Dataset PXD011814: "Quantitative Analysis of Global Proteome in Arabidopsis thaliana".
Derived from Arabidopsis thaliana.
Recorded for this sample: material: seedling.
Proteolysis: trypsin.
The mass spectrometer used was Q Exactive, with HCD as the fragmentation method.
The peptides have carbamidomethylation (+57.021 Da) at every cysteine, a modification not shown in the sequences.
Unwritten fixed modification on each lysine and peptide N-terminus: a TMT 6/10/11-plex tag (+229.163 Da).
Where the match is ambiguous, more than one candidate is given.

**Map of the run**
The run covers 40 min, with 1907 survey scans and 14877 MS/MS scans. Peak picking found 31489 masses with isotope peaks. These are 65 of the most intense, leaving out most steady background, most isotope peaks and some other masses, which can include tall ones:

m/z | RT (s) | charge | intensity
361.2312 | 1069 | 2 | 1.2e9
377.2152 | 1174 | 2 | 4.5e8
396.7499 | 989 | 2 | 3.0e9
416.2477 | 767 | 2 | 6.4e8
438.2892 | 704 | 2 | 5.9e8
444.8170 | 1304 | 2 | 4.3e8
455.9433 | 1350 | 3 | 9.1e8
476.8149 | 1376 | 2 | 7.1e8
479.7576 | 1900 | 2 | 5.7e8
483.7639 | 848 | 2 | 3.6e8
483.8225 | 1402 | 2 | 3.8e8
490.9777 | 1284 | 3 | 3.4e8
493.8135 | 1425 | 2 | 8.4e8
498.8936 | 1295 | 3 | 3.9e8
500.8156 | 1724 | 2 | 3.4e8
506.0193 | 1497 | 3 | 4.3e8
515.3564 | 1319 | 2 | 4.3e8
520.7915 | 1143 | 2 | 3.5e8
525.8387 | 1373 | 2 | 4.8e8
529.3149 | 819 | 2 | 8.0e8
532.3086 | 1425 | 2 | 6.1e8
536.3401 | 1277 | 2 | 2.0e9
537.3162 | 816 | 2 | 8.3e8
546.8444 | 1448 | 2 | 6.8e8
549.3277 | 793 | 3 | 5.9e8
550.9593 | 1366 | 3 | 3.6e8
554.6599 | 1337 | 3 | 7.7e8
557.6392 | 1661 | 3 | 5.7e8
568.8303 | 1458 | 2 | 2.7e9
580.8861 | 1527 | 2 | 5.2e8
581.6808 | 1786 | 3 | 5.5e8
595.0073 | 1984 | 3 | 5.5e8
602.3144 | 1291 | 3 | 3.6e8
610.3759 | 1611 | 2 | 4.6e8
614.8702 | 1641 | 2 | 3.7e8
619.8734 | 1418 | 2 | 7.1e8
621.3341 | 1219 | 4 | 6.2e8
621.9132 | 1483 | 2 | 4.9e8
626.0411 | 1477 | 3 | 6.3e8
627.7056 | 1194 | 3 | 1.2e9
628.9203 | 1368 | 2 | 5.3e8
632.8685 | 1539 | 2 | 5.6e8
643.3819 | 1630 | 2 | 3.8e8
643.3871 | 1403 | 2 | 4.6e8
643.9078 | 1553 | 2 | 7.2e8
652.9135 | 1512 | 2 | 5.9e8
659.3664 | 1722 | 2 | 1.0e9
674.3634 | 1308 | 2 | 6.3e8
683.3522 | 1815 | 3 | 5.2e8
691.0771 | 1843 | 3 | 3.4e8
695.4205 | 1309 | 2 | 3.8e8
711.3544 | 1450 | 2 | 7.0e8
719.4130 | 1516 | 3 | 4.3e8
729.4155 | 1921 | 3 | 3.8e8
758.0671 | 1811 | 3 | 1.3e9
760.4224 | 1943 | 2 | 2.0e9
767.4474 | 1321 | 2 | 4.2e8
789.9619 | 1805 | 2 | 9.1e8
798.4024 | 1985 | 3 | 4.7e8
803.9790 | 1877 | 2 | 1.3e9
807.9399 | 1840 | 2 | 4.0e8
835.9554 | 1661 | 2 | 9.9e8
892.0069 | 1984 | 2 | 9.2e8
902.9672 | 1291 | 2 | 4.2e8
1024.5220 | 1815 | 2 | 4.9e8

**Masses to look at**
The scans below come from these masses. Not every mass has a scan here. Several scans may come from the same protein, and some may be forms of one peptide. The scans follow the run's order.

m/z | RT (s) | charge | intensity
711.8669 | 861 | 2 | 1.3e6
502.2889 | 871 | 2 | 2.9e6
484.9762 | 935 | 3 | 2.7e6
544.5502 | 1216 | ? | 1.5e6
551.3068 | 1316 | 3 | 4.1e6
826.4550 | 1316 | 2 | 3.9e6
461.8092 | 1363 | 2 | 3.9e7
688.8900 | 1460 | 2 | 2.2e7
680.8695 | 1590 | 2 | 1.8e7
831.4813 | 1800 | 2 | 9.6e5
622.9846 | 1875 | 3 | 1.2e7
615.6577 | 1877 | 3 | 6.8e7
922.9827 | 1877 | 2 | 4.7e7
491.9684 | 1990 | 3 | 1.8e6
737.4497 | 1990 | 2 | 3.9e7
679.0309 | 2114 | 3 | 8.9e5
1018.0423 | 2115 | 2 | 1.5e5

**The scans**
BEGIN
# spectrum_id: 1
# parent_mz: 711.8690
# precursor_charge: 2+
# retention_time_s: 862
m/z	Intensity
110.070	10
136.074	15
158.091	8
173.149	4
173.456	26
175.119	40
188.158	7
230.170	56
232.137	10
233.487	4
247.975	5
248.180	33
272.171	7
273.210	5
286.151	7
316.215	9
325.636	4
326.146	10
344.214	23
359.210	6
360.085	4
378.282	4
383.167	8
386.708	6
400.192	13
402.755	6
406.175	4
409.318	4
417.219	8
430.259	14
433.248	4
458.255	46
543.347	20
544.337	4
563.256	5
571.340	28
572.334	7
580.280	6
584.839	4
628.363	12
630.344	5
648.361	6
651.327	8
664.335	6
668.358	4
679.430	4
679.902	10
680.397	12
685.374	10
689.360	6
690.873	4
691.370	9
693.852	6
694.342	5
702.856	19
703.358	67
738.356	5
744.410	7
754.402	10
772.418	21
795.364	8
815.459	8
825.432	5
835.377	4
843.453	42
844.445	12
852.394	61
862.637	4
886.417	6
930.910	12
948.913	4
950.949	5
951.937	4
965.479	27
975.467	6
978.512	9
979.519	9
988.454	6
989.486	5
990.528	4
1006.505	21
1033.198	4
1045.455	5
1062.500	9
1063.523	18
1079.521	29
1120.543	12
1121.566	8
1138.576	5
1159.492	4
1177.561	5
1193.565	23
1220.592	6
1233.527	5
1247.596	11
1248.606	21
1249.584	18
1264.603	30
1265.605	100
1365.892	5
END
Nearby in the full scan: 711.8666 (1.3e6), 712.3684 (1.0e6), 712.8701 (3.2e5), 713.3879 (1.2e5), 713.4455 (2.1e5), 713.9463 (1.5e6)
Hits:
- NNIGGSAYGGQR 0.99
Fragment matches: immonium Y 136.074 | y1-NH3 158.091 | y1 175.119 | cleaved tag 230.170 | y2-NH3 286.151 | a1 316.215 | b1 344.214 | y4-NH3 400.192 | y4 417.219 | a2 430.259 | b2 458.255 | a3 543.347 | y5-NH3 563.256 | b3 571.340 | y5 580.280 | b4 628.363 | y6 651.327 | b5-NH3 668.358 | b5 685.374 | prec-H2O 2+ 702.856 | prec-NH3 2+ 703.358 | y7 738.356 | b6-H2O 754.402 | b6 772.418 | y8 795.364 | a7 815.459 | b7-H2O 825.432 | y9-NH3 835.377 | b7 843.453 | y9 852.394 | y10 965.479 | b8-NH3 989.486 | b8 1006.505 | y11-NH3 1062.500 | b9 1063.523 | y11 1079.521 | b10 1120.543 | b11 1248.606

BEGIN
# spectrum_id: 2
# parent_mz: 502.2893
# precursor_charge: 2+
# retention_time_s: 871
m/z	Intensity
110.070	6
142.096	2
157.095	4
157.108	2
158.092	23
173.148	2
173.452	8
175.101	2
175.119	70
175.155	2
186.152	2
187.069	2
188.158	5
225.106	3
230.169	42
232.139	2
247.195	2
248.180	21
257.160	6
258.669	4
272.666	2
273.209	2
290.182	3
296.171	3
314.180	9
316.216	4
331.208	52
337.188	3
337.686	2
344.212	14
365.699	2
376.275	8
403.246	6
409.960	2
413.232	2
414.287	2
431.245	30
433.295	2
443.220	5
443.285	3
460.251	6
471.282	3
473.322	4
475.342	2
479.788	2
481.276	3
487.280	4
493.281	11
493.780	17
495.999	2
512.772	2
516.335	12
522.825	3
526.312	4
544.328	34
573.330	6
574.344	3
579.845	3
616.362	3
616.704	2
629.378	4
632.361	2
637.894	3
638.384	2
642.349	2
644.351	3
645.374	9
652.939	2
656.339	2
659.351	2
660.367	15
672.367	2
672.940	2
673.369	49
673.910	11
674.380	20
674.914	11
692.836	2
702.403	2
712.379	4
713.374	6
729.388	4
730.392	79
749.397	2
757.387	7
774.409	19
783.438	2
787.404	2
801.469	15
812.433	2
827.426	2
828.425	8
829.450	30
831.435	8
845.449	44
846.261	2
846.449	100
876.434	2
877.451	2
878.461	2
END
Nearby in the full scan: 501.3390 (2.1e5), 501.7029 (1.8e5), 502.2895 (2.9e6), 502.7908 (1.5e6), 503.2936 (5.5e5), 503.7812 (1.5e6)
Hits:
- NSIEGVR 0.99
Fragment matches: int GV 157.095 | y1-H2O 157.108 | y1-NH3 158.092 | y1 175.119 | int EG 187.069 | cleaved tag 230.169 | y2-NH3 257.160 | y3-NH3 314.180 | a1 316.216 | y3 331.208 | b1 344.212 | a2 403.246 | b2-H2O 413.232 | b2 431.245 | y4-NH3 443.220 | y4 460.251 | prec-H2O 2+ 493.281 | prec-NH3 2+ 493.780 | a3 516.335 | b3-H2O 526.312 | b3 544.328 | y5 573.330 | y6-H2O 642.349 | a4 645.374 | b4-NH3 656.339 | y6 660.367 | b4 673.369 | b5-H2O 712.379 | b5 730.392 | b6-NH3 812.433

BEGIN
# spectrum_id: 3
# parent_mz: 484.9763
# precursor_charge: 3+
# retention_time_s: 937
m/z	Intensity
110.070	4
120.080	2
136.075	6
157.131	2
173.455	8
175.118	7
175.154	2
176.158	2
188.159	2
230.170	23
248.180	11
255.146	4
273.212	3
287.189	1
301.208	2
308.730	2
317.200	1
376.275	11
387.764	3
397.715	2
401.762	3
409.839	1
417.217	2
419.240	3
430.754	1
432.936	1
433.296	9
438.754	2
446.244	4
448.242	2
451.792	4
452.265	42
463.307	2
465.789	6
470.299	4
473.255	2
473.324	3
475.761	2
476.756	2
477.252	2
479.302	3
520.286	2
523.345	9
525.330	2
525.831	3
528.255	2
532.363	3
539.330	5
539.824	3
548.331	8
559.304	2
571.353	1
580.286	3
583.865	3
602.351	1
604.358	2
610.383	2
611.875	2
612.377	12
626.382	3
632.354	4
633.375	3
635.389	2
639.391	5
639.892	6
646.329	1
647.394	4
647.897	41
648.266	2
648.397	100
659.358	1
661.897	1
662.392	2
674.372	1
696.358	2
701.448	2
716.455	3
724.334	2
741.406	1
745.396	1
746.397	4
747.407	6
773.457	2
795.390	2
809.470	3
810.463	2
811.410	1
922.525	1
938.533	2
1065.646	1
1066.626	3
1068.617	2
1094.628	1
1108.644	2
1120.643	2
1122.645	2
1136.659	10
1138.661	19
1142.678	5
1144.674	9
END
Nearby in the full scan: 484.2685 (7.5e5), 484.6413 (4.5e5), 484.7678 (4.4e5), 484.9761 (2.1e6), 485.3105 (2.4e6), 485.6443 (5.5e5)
Hits:
- GKGTQFK 0.60
Fragment matches: immonium F 120.080 | cleaved tag 230.170 | b1 287.189 | y1 376.275 | b4 2+ 401.762 | b5 2+ 465.789 | prec-NH3 3+ 479.302 | y2 523.345 | b6 2+ 539.330 | y6 2+ 583.865 | y5 809.470

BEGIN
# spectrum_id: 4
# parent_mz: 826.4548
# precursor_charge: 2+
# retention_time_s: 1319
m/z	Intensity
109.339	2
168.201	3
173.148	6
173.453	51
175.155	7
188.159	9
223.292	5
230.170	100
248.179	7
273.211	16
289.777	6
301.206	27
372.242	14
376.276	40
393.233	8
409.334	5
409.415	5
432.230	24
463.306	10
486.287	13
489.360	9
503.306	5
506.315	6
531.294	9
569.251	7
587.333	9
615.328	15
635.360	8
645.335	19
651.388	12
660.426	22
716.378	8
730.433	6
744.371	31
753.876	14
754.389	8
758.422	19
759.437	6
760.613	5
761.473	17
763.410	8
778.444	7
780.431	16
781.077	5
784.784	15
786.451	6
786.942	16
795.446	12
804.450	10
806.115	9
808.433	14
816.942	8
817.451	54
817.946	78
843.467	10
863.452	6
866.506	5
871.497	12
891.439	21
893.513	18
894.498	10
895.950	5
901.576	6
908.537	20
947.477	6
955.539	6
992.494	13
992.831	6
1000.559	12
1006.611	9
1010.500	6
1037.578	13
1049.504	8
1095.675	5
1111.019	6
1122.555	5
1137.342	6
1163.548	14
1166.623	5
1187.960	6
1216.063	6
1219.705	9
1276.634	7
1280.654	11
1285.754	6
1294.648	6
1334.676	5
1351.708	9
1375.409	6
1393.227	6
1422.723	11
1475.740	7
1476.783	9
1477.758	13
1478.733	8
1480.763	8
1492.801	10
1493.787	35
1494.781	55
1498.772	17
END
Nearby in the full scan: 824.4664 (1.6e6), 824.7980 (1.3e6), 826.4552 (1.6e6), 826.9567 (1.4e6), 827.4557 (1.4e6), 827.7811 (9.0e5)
Hits:
- AANEEFTGNLK 0.99
Fragment matches: cleaved tag 230.170 | a1 273.211 | b1 301.206 | b2 372.242 | y1 376.276 | b3 486.287 | y2 489.360 | a4 587.333 | b4 615.328 | y4 660.426 | a5 716.378 | b5 744.371 | y5 761.473 | prec-H2O 2+ 817.451 | prec-NH3 2+ 817.946 | b6 891.439 | y6 908.537 | b7 992.494 | y7 1037.578 | b8 1049.504 | b9 1163.548 | y8 1166.623 | b10 1276.634 | y9 1280.654 | y10-NH3 1334.676 | y10 1351.708

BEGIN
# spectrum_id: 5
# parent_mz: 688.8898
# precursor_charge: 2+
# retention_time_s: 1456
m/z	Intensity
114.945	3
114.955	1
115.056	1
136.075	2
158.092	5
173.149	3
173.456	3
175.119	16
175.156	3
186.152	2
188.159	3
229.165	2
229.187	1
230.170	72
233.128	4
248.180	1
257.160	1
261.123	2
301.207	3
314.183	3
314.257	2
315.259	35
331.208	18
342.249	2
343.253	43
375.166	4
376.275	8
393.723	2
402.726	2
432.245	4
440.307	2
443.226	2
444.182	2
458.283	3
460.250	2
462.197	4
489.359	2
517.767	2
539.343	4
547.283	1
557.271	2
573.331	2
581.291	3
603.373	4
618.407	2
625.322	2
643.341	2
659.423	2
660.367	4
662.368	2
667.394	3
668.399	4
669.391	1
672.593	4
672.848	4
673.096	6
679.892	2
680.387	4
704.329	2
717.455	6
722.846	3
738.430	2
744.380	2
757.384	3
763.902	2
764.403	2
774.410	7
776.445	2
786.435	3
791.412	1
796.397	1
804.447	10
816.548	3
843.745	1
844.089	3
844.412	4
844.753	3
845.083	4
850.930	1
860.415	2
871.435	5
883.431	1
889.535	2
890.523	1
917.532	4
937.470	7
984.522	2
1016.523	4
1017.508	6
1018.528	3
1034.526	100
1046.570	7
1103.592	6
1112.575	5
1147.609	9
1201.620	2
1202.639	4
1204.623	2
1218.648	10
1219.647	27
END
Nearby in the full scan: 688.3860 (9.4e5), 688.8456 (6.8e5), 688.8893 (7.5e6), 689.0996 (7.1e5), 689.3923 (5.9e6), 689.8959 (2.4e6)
Compared with scan 2, the neutral mass is about 373.20 Da heavier. Shared peaks include scan 2's y1, y3, y4, y5 and y6. Moved by the same mass: scan 2's b2 to 804.447 (b5 here), b3 to 917.532 (b6 here), b4 to 1046.570 (b7 here), b5 to 1103.592 (b8 here).
Hits:
- LPYNSIEGVR 0.99
Fragment matches: immonium Y 136.075 | y1-NH3 158.092 | y1 175.119 | cleaved tag 230.170 | int PY-CO 233.128 | y2-NH3 257.160 | int PY 261.123 | y3-NH3 314.183 | a1 315.259 | y3 331.208 | b1 343.253 | int PYN 375.166 | b2 440.307 | y4-NH3 443.226 | y4 460.250 | int PYNS 462.197 | y9 2+ 517.767 | y5 573.331 | b3 603.373 | y6-NH3 643.341 | y6 660.367 | prec-H2O 2+ 679.892 | int PYNSIE 704.329 | y7-NH3 757.384 | y7 774.410 | a5 776.445 | b5-H2O 786.435 | b5 804.447 | a6 889.535 | b6 917.532 | y8 937.470 | y9-H2O 1016.523 | y9-NH3 1017.508 | y9 1034.526 | b7 1046.570 | b8 1103.592

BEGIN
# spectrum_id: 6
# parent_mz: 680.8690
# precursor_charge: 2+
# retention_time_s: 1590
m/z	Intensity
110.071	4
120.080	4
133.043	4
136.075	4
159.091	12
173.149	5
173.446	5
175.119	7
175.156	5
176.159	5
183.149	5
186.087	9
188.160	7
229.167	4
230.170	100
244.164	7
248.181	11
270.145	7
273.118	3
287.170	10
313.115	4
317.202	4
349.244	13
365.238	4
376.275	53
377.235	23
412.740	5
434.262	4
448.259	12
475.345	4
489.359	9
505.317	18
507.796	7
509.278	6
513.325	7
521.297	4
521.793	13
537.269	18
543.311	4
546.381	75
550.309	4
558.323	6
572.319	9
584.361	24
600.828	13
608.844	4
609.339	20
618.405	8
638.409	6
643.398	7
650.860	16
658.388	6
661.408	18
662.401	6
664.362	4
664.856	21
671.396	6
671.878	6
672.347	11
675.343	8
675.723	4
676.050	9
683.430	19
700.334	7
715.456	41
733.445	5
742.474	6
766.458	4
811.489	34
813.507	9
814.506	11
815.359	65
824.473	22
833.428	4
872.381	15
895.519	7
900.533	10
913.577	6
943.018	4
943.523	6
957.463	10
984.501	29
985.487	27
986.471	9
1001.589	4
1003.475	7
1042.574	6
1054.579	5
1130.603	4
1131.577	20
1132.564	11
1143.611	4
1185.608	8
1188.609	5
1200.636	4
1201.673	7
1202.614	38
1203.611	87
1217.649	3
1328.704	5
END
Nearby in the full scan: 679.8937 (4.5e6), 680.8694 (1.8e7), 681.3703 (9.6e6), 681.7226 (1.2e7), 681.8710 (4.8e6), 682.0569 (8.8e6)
Hits:
- FCYDGLK 0.99
Fragment matches: immonium F 120.080 | immonium C(cam) 133.043 | immonium Y 136.075 | cleaved tag 230.170 | a1 349.244 | y1 376.275 | b1 377.235 | y5 2+ 412.740 | y2 489.359 | a2 509.278 | b2 537.269 | y3 546.381 | y4-H2O 643.398 | y4 661.408 | b3 700.334 | b4 815.359 | y5 824.473 | b5 872.381 | y6 984.501

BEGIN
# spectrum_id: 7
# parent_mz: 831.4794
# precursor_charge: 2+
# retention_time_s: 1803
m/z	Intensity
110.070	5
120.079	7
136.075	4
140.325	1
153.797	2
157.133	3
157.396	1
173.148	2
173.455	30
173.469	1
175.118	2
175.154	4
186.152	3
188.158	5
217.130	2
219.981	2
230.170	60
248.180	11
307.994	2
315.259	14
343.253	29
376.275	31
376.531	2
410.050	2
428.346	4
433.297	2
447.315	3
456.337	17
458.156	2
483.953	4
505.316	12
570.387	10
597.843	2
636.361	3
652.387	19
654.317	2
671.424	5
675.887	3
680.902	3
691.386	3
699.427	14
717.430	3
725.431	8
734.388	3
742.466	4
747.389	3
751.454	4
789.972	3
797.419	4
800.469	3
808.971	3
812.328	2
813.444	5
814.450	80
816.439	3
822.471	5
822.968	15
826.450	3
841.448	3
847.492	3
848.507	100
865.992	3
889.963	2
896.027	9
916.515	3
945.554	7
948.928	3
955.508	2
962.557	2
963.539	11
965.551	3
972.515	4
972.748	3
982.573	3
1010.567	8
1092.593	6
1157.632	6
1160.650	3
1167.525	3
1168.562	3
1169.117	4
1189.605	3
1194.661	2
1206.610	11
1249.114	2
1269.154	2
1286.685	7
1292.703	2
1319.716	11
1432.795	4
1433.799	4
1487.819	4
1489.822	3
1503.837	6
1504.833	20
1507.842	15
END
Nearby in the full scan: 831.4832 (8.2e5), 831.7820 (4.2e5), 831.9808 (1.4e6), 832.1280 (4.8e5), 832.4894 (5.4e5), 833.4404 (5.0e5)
Hits:
- LLNEDPVFEK 0.50
- ILNEDPVFEK 0.50
Fragment matches under the best match: immonium F 120.079 | cleaved tag 230.170 | a1 315.259 | b1 343.253 | y1 376.275 | a2 428.346 | b2 456.337 | y2 505.316 | b3 570.387 | y3 652.387 | a4 671.424 | b4 699.427 | y4 751.454 | b5-NH3 797.419 | b5 814.450 | prec-H2O 2+ 822.471 | prec-NH3 2+ 822.968 | y5 848.507 | y6 963.539 | a7 982.573 | b7 1010.567 | y7 1092.593 | b8 1157.632 | y8-NH3 1189.605 | y8 1206.610 | b9 1286.685 | y9 1319.716

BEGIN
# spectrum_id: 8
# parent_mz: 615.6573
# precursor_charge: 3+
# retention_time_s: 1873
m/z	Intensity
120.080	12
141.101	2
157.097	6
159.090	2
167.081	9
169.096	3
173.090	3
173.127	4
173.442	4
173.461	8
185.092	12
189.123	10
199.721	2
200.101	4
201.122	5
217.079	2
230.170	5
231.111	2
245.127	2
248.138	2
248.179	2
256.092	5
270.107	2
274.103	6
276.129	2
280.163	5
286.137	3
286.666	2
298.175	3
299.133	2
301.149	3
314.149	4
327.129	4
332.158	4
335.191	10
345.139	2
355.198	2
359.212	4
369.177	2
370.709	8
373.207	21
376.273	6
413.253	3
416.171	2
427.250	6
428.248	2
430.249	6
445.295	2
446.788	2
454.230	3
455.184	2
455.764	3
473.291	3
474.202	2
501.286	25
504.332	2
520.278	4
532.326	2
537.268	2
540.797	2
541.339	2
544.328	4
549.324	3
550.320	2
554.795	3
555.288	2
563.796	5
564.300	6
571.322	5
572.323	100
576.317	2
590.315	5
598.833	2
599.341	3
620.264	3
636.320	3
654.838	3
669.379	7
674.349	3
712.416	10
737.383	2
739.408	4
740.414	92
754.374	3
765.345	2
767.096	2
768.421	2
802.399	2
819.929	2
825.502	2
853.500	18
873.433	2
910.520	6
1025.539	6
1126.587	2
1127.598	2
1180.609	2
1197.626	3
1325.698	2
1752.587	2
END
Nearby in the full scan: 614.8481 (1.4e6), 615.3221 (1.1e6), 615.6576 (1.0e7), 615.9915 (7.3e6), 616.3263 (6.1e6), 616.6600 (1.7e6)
Hits:
- EAAAPAIGDTAQFPSLG 0.99
Fragment matches: immonium F 120.080 | int AP-CO 141.101 | int PS-CO 157.097 | int PS-H2O 167.081 | int AP 169.096 | int TA 173.090 | int SL-CO 173.127 | int PS 185.092 | y2 189.123 | int AQ 200.101 | int SL 201.122 | int DT 217.079 | cleaved tag 230.170 | int FP 245.127 | int GDT-H2O 256.092 | int GDT 274.103 | int PSL-H2O 280.163 | int IGD 286.137 | int PSL 298.175 | int TAQ 301.149 | int FPS-H2O 314.149 | int FPS 332.158 | int GDTA 345.139 | y4-H2O 355.198 | b1 359.212 | y4 373.207 | b2 430.249 | int PAIGD 454.230 | a3 473.291 | b3 501.286 | y5 520.278 | a4 544.328 | b4 572.323 | b5 669.379 | a6 712.416 | b6 740.414 | y8-H2O 802.399 | a7 825.502 | b7 853.500 | b8 910.520 | b9 1025.539 | b10 1126.587 | b10 isotope 1127.598 | b11 1197.626 | b12 1325.698

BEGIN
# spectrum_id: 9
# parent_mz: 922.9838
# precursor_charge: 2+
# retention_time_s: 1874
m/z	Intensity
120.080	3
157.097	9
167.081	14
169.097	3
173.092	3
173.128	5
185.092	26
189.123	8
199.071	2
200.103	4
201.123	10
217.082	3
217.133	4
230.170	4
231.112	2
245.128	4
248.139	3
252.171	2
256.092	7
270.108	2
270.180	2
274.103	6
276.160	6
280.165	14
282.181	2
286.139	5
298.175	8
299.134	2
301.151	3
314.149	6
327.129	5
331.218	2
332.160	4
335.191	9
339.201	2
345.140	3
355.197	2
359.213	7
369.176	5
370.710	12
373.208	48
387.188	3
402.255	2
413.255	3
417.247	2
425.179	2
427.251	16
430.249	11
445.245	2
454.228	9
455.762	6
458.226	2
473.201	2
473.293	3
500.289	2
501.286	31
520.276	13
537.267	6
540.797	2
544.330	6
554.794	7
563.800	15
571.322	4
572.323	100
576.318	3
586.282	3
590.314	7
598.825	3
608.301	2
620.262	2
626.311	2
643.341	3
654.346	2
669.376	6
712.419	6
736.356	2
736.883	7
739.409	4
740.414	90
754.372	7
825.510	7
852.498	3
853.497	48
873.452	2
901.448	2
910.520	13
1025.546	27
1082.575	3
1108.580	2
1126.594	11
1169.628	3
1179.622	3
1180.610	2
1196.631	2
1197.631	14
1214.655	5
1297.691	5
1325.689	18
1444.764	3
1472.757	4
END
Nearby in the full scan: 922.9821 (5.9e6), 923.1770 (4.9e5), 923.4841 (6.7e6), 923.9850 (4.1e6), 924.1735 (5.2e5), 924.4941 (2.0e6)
Same neutral mass as scan 8, in a different charge state and at about the same time. The peaks in common include that scan's b8, b9, b10, b11, b12, y2, y4 and y5.
Hits:
- EAAAPAIGDTAQFPSLG 0.99
Fragment matches: immonium F 120.080 | int PS-CO 157.097 | int PS-H2O 167.081 | int AP 169.097 | int TA 173.092 | int SL-CO 173.128 | int PS 185.092 | y2 189.123 | int DT-H2O 199.071 | int AQ 200.103 | int SL 201.123 | int DT 217.082 | int FP-CO 217.133 | cleaved tag 230.170 | int FP 245.128 | int GDT-H2O 256.092 | int GDT 274.103 | int PSL-H2O 280.165 | int PAI 282.181 | int IGD 286.139 | int PSL 298.175 | int TAQ 301.151 | int FPS-H2O 314.149 | a1 331.218 | int FPS 332.160 | int PAIG 339.201 | int GDTA 345.140 | y4-H2O 355.197 | b1 359.213 | y4 373.208 | int IGDT 387.188 | a2 402.255 | b2 430.249 | int FPSL 445.245 | int PAIGD 454.228 | a3 473.293 | b3 501.286 | y5 520.276 | a4 544.330 | b4 572.323 | b5 669.376 | a6 712.419 | b6 740.414 | b7 853.497 | b8 910.520 | b9 1025.546 | b10-H2O 1108.580 | b10 1126.594 | a11 1169.628 | b11-H2O 1179.622 | b11 1197.631 | a12 1297.691 | b12 1325.689 | a13 1444.764 | b13 1472.757

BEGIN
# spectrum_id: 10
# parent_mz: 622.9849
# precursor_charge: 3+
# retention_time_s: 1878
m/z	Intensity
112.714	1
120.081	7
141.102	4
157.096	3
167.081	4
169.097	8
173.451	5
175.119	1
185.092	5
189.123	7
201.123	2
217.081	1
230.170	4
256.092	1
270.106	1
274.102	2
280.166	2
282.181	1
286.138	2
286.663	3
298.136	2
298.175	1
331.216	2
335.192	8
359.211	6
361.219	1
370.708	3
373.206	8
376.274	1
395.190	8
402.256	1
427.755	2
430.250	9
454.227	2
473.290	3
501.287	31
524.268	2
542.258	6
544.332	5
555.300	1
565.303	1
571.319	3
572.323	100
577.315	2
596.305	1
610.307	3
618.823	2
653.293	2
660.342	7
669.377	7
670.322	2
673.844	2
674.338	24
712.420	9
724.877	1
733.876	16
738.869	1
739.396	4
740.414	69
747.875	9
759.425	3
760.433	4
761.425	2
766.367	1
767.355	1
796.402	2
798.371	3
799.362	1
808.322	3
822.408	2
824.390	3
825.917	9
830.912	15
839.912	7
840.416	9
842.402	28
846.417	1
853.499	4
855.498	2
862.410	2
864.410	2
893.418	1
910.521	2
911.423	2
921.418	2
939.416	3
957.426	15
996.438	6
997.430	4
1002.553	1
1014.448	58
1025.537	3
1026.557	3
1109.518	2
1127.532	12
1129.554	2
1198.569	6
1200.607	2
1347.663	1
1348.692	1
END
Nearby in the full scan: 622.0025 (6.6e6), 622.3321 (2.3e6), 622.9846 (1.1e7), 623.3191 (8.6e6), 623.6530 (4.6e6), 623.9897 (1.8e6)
Hits: not identified

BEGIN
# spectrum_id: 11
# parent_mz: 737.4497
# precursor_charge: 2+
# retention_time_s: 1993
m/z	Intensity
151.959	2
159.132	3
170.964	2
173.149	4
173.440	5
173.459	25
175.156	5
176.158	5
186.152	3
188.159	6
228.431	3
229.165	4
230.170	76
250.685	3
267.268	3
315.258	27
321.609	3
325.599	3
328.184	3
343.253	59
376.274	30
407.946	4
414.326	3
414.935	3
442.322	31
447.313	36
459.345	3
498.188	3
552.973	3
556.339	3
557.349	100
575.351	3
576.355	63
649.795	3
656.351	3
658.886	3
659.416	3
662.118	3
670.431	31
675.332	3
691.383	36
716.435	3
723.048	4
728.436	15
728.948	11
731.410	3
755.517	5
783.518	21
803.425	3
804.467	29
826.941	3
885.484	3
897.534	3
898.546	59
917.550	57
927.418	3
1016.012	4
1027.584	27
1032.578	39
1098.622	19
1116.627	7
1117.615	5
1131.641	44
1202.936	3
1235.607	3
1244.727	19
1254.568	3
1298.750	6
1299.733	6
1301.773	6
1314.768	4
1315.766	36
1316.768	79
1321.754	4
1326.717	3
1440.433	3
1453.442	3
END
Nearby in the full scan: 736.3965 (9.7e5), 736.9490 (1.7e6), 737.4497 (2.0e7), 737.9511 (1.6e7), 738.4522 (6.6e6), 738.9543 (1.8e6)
Hits:
- LVDLLDEAK 0.99
Fragment matches: cleaved tag 230.170 | a1 315.258 | int VDL 328.184 | b1 343.253 | y1 376.274 | a2 414.326 | b2 442.322 | y2 447.313 | b3 557.349 | y3 576.355 | b4 670.431 | y4 691.383 | a5 755.517 | b5 783.518 | y5 804.467 | b6 898.546 | y6 917.550 | b7 1027.584 | y7 1032.578 | b8 1098.622 | y8 1131.641

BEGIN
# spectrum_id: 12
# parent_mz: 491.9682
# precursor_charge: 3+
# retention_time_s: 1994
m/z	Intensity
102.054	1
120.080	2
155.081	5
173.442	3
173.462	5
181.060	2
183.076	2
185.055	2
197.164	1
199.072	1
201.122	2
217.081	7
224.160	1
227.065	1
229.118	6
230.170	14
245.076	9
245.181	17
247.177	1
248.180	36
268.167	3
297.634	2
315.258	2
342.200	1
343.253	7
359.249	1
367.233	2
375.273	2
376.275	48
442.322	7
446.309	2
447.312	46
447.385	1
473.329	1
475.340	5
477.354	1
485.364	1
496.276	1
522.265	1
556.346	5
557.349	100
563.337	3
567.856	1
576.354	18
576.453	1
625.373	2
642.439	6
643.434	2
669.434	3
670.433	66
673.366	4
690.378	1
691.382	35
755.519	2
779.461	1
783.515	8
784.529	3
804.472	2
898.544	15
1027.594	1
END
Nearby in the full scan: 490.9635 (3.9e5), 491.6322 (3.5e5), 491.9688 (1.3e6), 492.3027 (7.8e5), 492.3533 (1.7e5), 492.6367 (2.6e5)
Same neutral mass as scan 11, at another charge and at about the same time. Recurring here: scan 11's b5, b6, b7, y1, y2, y3, y4 and y5.
Hits:
- LVDLLDEAK 0.99
Fragment matches: immonium E 102.054 | int DL-CO 201.122 | int DE-CO 217.081 | y2 2+ 224.160 | int DE-H2O 227.065 | int DL 229.118 | cleaved tag 230.170 | int DE 245.076 | a1 315.258 | int DLL 342.200 | b1 343.253 | y1-NH3 359.249 | y1 376.275 | b2 442.322 | y2 447.312 | b3 557.349 | y3 576.354 | a4 642.439 | b4 670.433 | y4-H2O 673.366 | y4 691.382 | a5 755.519 | b5 783.515 | y5 804.472 | b6 898.544 | b7 1027.594

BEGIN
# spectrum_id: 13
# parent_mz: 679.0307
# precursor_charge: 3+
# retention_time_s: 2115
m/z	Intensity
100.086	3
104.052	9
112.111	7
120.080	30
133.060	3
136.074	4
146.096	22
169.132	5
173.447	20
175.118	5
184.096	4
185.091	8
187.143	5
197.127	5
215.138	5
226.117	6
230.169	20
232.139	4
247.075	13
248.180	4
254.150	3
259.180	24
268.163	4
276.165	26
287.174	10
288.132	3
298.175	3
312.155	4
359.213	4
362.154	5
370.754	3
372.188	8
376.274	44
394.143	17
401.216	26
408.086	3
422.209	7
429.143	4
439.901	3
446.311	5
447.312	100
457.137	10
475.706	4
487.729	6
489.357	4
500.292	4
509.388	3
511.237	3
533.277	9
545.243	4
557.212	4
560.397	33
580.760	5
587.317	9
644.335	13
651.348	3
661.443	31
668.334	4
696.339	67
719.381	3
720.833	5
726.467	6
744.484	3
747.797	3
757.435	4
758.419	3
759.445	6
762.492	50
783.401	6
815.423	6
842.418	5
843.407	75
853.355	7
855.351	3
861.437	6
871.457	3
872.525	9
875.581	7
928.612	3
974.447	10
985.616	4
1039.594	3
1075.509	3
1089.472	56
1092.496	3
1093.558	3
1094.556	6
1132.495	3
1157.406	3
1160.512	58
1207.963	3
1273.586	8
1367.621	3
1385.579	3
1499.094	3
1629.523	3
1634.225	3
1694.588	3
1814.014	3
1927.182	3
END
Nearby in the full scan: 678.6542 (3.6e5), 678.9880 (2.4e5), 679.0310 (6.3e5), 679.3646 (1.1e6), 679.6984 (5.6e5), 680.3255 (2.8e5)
Hits:
- ESSYFMDAITTLAK 0.99
Fragment matches: immonium M 104.052 | immonium F 120.080 | immonium Y 136.074 | int IT-CO 187.143 | int IT-H2O 197.127 | int IT 215.138 | cleaved tag 230.169 | int MD 247.075 | b1 359.213 | y1 376.274 | int FMD 394.143 | y2 447.312 | b3 533.277 | y3 560.397 | y4 661.443 | b4 696.339 | y5-H2O 744.484 | y5 762.492 | b5 843.407 | y6 875.581 | b6 974.447 | b7 1089.472 | b8 1160.512 | b9 1273.586

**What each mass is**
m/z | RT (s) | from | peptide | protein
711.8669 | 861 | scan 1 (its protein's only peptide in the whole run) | NNIGGSAYGGQR | hypothetical protein (A0A7G2EAH8) (rests on one peptide)
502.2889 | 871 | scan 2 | NSIEGVR | EMB1467
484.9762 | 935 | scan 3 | GKGTQFK (uncertain) | EMB1027, if the peptide is right
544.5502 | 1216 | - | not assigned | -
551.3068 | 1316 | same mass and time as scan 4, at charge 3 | AANEEFTGNLK | EMB1027
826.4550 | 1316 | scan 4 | AANEEFTGNLK | EMB1027
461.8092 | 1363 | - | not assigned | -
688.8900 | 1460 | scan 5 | LPYNSIEGVR | EMB1467
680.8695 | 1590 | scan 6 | FCYDGLK | EMB1467
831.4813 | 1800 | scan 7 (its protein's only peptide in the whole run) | LLNEDPVFEK (I or L uncertain) | TIC56 (rests on one peptide)
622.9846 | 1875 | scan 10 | not assigned | -
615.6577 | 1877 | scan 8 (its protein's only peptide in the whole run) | EAAAPAIGDTAQFPSLG | RGGC (rests on one peptide)
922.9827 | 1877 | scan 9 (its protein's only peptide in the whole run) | EAAAPAIGDTAQFPSLG | RGGC (rests on one peptide)
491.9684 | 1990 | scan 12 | LVDLLDEAK | EMB1027
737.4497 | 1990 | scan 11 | LVDLLDEAK | EMB1027
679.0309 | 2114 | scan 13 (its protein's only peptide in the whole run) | ESSYFMDAITTLAK | At1g31850 (rests on one peptide)
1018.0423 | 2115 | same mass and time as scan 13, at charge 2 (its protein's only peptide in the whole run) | ESSYFMDAITTLAK | At1g31850 (rests on one peptide)

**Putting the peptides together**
- Scans 2, 5 and 6: 3 peptides of NADH dehydrogenase [ubiquinone] iron-sulfur protein 1, mitochondrial (EMB1467, Q9FGI6). These scans cover residues 334-340 and 668-677 of its 748 residues.
- Scans 4, 11 and 12: 2 peptides of Arginine--tRNA ligase, chloroplastic/mitochondrial (EMB1027, O23247). These scans cover residues 54-64 and 455-463 of its 642 residues. Scan 3 may belong here too.